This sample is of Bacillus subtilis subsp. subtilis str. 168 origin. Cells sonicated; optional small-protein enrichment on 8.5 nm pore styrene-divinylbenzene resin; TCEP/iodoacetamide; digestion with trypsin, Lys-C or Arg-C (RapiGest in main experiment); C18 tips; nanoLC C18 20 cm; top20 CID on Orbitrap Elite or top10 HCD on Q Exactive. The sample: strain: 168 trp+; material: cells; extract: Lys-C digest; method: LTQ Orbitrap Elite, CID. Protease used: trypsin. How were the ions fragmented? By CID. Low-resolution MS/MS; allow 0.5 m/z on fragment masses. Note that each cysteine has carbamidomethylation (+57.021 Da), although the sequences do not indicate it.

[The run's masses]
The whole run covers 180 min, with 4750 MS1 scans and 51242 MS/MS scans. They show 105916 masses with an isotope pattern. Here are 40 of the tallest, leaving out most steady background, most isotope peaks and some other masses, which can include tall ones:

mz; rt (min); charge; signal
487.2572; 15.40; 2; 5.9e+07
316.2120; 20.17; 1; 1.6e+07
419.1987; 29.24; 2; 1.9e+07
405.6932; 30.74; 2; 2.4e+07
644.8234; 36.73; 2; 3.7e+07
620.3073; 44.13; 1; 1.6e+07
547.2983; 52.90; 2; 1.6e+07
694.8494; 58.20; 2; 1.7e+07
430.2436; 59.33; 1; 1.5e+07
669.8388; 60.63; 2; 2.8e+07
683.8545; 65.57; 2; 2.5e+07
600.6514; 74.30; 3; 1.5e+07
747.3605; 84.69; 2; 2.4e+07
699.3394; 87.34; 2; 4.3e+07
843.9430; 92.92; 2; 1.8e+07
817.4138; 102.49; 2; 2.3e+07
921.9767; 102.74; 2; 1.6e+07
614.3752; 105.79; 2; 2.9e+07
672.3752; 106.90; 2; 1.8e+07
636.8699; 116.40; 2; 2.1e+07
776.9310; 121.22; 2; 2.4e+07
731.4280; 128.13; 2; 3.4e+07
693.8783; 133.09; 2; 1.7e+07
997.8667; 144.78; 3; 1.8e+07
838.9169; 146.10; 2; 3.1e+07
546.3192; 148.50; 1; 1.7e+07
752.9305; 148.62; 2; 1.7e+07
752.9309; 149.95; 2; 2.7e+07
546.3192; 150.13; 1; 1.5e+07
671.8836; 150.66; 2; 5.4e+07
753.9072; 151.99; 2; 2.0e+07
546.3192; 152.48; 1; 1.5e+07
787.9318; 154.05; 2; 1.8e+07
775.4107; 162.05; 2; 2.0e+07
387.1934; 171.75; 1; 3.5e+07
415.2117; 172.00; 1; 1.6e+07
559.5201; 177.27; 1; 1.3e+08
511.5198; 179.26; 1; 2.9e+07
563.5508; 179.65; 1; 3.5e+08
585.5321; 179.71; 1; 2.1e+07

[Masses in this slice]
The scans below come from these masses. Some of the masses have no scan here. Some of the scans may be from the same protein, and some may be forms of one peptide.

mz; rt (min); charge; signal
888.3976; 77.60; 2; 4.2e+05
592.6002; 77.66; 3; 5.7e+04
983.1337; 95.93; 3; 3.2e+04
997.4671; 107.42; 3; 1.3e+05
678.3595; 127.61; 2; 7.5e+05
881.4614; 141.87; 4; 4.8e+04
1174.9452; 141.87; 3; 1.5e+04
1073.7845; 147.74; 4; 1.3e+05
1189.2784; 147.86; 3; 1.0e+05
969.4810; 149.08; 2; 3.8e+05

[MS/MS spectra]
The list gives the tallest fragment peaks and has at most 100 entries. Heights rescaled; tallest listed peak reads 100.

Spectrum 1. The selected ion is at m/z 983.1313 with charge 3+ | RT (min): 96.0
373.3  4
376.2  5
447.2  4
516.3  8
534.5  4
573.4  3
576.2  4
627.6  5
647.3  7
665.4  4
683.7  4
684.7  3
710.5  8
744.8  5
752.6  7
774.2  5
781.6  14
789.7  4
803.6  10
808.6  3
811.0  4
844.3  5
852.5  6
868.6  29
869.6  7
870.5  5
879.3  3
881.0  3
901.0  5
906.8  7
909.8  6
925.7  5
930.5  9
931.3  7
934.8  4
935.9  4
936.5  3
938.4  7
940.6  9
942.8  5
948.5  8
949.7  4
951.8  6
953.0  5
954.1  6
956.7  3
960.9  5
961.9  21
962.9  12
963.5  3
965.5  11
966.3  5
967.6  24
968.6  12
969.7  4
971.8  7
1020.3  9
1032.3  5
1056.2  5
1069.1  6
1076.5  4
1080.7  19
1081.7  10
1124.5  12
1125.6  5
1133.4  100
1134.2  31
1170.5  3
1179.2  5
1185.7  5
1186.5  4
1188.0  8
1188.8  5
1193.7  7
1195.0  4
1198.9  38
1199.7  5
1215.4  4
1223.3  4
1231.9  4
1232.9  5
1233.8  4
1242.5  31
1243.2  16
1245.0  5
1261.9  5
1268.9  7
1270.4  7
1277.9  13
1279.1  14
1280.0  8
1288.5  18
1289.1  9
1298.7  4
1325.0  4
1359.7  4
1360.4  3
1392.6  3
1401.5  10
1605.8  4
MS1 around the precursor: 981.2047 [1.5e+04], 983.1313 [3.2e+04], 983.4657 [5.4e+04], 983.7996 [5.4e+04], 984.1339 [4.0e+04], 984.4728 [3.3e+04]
Candidate: ETYASMPEDERENAMLIVSAHSLPEK 0.99
Peak assignments: y3 (373.3), b3-H2O (376.2), y5 (573.4), b6-H2O (665.4), y6 (710.5), y7 (781.6), b14-H2O^2+ (803.6), y8 (868.6), y8 iso1 (869.6), y25^3+ (940.6), y9 (967.6), y9 iso1 (968.6), y18^2+ (1020.3), y10 (1080.7), y10 iso1 (1081.7), y20-H2O^2+ or y20-NH3^2+ (1124.5), y20^2+ (1133.4), y11 (1193.7), y21^2+ (1198.9), b22^2+ (1231.9), y22^2+ (1242.5), y23^2+ (1277.9), b23-H2O^2+ (1279.1), b23^2+ (1288.5), y12 (1325.0), b25^2+ or y25-NH3^2+ (1401.5)

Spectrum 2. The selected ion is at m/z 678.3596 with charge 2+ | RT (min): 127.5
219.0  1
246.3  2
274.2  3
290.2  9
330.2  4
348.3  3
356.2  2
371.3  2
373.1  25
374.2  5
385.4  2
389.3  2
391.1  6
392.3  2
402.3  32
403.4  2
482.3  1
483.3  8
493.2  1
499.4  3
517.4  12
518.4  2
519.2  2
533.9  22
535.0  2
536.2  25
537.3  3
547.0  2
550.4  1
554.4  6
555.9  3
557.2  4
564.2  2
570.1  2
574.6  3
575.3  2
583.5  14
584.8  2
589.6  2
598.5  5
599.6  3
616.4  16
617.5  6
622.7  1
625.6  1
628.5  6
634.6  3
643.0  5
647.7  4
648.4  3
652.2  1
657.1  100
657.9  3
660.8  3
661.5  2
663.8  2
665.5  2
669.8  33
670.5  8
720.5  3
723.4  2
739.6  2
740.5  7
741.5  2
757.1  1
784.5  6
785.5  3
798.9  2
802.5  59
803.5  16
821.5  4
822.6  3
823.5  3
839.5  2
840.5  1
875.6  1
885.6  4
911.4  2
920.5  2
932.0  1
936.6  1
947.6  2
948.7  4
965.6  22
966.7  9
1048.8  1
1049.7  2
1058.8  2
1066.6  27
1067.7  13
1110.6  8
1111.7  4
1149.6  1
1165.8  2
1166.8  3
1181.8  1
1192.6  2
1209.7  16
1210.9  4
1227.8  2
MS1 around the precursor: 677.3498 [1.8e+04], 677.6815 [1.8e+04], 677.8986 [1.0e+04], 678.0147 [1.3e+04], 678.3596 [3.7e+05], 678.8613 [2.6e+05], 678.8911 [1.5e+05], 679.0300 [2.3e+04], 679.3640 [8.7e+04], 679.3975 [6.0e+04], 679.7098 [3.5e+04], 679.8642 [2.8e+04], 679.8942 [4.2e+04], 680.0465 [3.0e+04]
Candidate: (+43.01)-FVTYWVDRVK 0.90
Peak assignments: b2 (290.2), b3-H2O (373.1), y3 (402.3), y3 iso1 (403.4), y7^2+ (483.3), y4-H2O (499.4), y4 (517.4), y4 iso1 (518.4), y8^2+ (533.9), b4-H2O (536.2), b4 (554.4), y9^2+ (583.5), y5-H2O (598.5), y5 (616.4), y5 iso1 (617.5), p-H2O^2+ (669.8), b5 (740.5), b5 iso1 (741.5), y6-H2O (784.5), y6 (802.5), y6 iso1 (803.5), b6-H2O (821.5), b6 (839.5), b6 iso1 (840.5), y7-H2O (947.6), y7 (965.6), y7 iso1 (966.7), y8 (1066.6), y8 iso1 (1067.7), b8 (1110.6), b8 iso1 (1111.7), y9 (1165.8), b9 (1209.7), b9 iso1 (1210.9)

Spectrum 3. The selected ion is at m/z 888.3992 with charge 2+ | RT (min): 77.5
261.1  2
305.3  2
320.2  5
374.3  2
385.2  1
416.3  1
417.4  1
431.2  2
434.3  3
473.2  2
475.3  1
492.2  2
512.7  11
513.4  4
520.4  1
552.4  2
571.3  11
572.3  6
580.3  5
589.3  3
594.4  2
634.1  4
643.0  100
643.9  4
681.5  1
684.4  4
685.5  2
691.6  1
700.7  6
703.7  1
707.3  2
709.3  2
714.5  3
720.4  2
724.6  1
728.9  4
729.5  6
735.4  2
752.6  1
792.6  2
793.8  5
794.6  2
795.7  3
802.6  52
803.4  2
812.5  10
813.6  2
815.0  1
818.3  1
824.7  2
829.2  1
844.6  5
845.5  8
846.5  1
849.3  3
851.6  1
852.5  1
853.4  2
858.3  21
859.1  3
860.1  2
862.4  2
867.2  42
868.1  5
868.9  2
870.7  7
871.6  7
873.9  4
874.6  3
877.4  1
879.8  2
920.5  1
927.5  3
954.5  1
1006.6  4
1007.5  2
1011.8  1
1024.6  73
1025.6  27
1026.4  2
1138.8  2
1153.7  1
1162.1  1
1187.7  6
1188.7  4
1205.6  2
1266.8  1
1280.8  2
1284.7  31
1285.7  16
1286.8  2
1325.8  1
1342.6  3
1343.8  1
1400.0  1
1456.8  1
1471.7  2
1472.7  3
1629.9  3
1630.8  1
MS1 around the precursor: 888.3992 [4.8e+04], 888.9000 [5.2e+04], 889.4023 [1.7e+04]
Candidate: (+43.01)-EFGDPYPDQLHESAK 0.85
Peak assignments: y3 (305.3), b2 (320.2), y4 (434.3), y9^2+ (512.7), y5 (571.3), b5 (589.3), y10^2+ (594.4), y11^2+ (643.0), y6 (684.4), y6 iso1 (685.5), y13^2+ (728.9), y14^2+ (802.6), y7 (812.5), y7 iso1 (813.6), b7 (849.3), y8 (927.5), y9-H2O (1006.6), y9 (1024.6), y9 iso1 (1025.6), y10 (1187.7), y10 iso1 (1188.7), y11 (1284.7), y11 iso1 (1285.7), b11 (1342.6), b11 iso1 (1343.8), b12 (1471.7), b14 (1629.9), b14 iso1 (1630.8)

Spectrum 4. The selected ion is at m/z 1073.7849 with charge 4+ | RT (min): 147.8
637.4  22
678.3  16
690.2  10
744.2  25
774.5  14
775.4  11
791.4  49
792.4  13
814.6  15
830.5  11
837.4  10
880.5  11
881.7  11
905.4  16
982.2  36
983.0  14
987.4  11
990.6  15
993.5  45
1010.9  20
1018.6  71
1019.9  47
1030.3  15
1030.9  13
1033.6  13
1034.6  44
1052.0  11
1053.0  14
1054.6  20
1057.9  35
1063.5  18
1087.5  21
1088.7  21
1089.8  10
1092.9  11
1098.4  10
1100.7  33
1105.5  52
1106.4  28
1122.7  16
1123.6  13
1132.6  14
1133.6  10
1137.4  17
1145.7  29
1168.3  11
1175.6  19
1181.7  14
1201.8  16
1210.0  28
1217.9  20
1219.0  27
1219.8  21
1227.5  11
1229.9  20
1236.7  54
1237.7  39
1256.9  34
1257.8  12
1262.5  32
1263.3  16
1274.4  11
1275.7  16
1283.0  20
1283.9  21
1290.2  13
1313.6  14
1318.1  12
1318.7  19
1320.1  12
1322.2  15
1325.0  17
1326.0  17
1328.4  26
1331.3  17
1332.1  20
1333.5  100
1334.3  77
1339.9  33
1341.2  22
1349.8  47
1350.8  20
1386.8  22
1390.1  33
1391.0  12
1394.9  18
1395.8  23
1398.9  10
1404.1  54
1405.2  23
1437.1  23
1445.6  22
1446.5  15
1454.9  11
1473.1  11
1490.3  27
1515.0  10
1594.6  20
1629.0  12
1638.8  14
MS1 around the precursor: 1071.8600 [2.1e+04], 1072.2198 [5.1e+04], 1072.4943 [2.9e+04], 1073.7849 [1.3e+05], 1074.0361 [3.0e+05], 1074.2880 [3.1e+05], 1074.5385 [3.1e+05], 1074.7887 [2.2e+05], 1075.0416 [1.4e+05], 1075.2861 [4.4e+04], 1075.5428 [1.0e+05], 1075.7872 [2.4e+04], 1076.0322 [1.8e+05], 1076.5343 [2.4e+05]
Candidate: (+43.01)-DRYEAIGGISPLAQITEQQAHNLEQHLNEIQDEITFK 0.35
Peak assignments: y5 (637.4), b5 (678.3), b6 (791.4), b6 iso1 (792.4), b15^2+ (814.6), y7 (880.5), b8 (905.4), b26^3+ (982.2), y8 or b18^2+ (993.5), b9 (1018.6), b27^3+ (1019.9), b19^2+ or b28^3+ (1057.9), b29^3+ (1100.7), b10 (1105.5), b10 iso1 (1106.4), y9 (1122.7), y9 iso1 (1123.6), b22^2+ (1219.0), y10 (1236.7), y10 iso1 (1237.7), b33^3+ (1262.5), y21^2+ (1283.0), y22^2+ (1333.5), b24^2+ (1339.9), y11 (1349.8), y11 iso1 (1350.8), b13 (1386.8), y23^2+ (1390.1), b25^2+ (1404.1), b14 (1515.0), y27^2+ (1594.6)

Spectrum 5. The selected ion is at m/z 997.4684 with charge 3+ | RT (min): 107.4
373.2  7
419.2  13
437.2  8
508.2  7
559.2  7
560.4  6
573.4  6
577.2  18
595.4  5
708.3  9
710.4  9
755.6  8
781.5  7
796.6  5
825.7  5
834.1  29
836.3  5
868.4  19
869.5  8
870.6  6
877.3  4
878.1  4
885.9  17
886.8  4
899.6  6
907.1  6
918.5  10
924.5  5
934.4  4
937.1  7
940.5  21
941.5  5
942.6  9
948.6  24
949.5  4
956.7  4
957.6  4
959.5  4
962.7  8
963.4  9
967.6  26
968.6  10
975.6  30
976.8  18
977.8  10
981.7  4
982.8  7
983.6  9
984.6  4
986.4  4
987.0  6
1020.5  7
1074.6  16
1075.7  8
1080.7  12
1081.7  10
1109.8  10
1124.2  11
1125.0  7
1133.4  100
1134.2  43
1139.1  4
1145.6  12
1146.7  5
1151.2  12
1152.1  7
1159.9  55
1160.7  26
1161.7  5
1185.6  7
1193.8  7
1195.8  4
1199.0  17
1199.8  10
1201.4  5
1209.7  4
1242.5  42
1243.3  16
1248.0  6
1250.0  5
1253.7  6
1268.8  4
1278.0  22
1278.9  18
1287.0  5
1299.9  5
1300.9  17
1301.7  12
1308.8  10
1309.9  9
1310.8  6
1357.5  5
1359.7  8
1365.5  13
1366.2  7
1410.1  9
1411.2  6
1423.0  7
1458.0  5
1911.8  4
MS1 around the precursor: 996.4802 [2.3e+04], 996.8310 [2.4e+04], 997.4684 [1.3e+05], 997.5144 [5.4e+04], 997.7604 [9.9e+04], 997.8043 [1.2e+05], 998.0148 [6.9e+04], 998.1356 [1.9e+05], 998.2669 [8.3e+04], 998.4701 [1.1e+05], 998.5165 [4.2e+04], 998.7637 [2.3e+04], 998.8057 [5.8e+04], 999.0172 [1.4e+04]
Compared with scan 1, this peptide measures about 43.01 Da heavier. The peaks in common include scan 1's y9, y10, y11, y20^2+, y21^2+, y22^2+, y23^2+ and y25^3+.
Candidate: (+43.01)-ETYASMPEDERENAMLIVSAHSLPEK 0.85
Peak assignments: y3 (373.2), b3-H2O (419.2), b3 (437.2), b4 (508.2), y5 (573.4), b5-H2O (577.2), b5 (595.4), b6-H2O (708.3), y6 (710.4), y14^2+ (755.6), y7 (781.5), b14^2+ (834.1), y8 (868.4), y8 iso1 (869.5), b15^2+ (899.6), y25^3+ (940.5), y17^2+ (962.7), y9 (967.6), y9 iso1 (968.6), y10 (1080.7), y10 iso1 (1081.7), y20-H2O^2+ (1124.2), y20^2+ (1133.4), y11 (1193.8), y21^2+ (1199.0), b21^2+ (1209.7), y22^2+ (1242.5), y23^2+ (1278.0), y25^2+ (1410.1)

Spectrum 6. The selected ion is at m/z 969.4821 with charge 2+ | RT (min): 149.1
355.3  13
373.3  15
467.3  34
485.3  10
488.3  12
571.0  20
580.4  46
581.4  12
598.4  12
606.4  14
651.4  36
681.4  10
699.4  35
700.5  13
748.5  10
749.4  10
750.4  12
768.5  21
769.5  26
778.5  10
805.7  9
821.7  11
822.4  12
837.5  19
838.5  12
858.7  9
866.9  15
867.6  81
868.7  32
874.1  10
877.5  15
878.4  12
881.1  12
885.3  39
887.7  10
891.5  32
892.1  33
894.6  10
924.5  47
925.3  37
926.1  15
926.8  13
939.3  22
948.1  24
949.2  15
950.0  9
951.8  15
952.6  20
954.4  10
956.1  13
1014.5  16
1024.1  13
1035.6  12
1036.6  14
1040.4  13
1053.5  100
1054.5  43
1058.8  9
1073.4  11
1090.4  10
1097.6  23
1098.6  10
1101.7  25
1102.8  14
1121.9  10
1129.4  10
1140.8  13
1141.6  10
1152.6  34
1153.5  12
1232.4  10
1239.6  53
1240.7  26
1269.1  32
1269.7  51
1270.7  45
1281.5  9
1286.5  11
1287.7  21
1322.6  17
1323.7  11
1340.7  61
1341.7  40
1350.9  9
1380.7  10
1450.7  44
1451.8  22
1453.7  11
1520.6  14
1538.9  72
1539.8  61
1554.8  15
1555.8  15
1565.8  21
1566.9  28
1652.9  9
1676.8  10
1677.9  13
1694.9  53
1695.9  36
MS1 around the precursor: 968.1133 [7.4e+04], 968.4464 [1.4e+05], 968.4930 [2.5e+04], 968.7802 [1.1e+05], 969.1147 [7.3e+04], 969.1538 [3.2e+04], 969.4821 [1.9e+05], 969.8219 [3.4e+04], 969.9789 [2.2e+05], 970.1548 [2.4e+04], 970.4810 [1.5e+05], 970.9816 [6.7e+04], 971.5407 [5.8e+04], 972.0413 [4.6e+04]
Candidate: (+43.01)-LGGLTITSVESWYDEPK 0.85
Peak assignments: y3 (373.3), b5-H2O (467.3), b5 (485.3), y4 (488.3), b6-H2O (580.4), b6-H2O iso1 (581.4), b6 (598.4), y5 (651.4), b7-H2O (681.4), b7 (699.4), b7 iso1 (700.5), b8-H2O (768.5), y6 (837.5), y6 iso1 (838.5), b9-H2O (867.6), b9-H2O iso1 (868.7), y16^2+ (891.5), y7 (924.5), b10 (1014.5), y8 (1053.5), y8 iso1 (1054.5), b11 (1101.7), b11 iso1 (1102.8), y9 (1152.6), y9 iso1 (1153.5), y10 (1239.6), y10 iso1 (1240.7), b12-H2O (1269.7), b12-H2O iso1 (1270.7), b12 (1287.7), y11-H2O (1322.6), y11-H2O iso1 (1323.7), y11 (1340.7), y11 iso1 (1341.7), b13 (1450.7), b13 iso1 (1451.8), y12 (1453.7), y13 (1554.8), y13 iso1 (1555.8), b14 (1565.8), b15-H2O (1676.8), b15-H2O iso1 (1677.9), b15 (1694.9), b15 iso1 (1695.9)

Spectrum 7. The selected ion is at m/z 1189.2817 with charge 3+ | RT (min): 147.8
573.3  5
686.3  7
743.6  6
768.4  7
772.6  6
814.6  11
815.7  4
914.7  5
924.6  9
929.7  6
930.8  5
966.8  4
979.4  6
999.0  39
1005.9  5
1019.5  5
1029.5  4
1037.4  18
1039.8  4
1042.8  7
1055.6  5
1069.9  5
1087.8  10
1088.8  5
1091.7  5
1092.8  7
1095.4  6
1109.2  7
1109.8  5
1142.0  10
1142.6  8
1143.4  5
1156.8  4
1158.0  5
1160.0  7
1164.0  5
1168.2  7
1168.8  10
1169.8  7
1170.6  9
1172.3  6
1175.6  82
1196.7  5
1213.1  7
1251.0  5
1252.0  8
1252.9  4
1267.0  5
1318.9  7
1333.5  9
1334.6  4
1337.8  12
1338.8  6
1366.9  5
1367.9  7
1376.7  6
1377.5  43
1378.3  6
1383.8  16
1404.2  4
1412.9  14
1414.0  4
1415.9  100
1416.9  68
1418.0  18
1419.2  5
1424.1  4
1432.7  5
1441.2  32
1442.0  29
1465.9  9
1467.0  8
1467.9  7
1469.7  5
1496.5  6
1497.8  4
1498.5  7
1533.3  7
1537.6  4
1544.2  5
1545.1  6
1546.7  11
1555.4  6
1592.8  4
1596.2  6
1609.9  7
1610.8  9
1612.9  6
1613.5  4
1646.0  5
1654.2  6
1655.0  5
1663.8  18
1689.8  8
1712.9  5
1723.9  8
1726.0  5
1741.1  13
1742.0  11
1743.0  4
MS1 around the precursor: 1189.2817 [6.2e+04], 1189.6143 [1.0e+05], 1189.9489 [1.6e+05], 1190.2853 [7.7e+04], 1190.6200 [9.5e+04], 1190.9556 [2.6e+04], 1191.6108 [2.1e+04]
Candidate: (+43.01)-VVTDDIGASYYRPEMPNAKPEFIDALATVVLK 0.75
Peak assignments: b5 (573.3), b6 (686.3), y8 or b8 (814.6), y9 (929.7), y10 (1042.8), y21^2+ (1170.6), y22^2+ (1252.0), y12 (1318.9), y23^2+ (1333.5), b12 (1383.8), y13 (1415.9), y13 iso1 (1416.9), y26^2+ (1441.2), b14 (1609.9), b14 iso1 (1610.8), b15-NH3 (1723.9), b15 (1741.1), b15 iso1 (1742.0)

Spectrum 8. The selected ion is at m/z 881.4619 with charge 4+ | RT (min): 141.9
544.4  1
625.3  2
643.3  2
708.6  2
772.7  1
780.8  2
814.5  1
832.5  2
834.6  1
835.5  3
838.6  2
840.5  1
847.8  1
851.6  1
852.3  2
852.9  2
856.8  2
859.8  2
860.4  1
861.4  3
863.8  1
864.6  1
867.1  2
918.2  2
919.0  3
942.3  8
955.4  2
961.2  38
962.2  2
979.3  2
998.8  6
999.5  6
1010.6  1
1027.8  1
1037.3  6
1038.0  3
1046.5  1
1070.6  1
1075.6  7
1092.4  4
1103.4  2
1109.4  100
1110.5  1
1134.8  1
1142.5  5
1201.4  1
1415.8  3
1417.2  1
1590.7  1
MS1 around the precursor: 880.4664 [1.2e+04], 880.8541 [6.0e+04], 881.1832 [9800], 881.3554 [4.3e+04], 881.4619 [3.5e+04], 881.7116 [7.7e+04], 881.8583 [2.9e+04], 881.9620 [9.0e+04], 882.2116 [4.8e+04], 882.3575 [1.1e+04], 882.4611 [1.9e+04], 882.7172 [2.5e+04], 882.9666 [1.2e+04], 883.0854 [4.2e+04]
Candidate: VVTDDIGASYYRPEMPNAKPEFIDALATVVLK 0.99
Peak assignments: y21^3+ (780.8), y24^3+ (918.2), y26^3+ (961.2), y27^3+ (998.8), y20^2+ (1092.4), y13 (1415.8)

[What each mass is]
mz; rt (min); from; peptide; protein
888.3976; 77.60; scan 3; (+43.01)-EFGDPYPDQLHESAK; cpfC
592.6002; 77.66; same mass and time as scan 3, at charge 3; (+43.01)-EFGDPYPDQLHESAK; cpfC
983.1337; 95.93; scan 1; ETYASMPEDERENAMLIVSAHSLPEK; cpfC
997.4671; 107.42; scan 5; (+43.01)-ETYASMPEDERENAMLIVSAHSLPEK; cpfC
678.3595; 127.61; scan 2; (+43.01)-FVTYWVDRVK; cpfC
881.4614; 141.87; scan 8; VVTDDIGASYYRPEMPNAKPEFIDALATVVLK; cpfC
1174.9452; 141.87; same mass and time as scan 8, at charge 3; VVTDDIGASYYRPEMPNAKPEFIDALATVVLK; cpfC
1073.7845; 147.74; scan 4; (+43.01)-DRYEAIGGISPLAQITEQQAHNLEQHLNEIQDEITFK (only a guess); cpfC, if the peptide is right
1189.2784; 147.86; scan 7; (+43.01)-VVTDDIGASYYRPEMPNAKPEFIDALATVVLK (uncertain); cpfC, if the peptide is right
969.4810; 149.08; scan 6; (+43.01)-LGGLTITSVESWYDEPK; cpfC

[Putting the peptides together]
- Scans 1, 2, 3, 5, 6 and 8: 5 peptides of Coproporphyrin III ferrochelatase (cpfC, P32396). These scans cover residues 136-188, 191-205 and 275-306 of its 310 residues. Scans 4 and 7 may belong here too.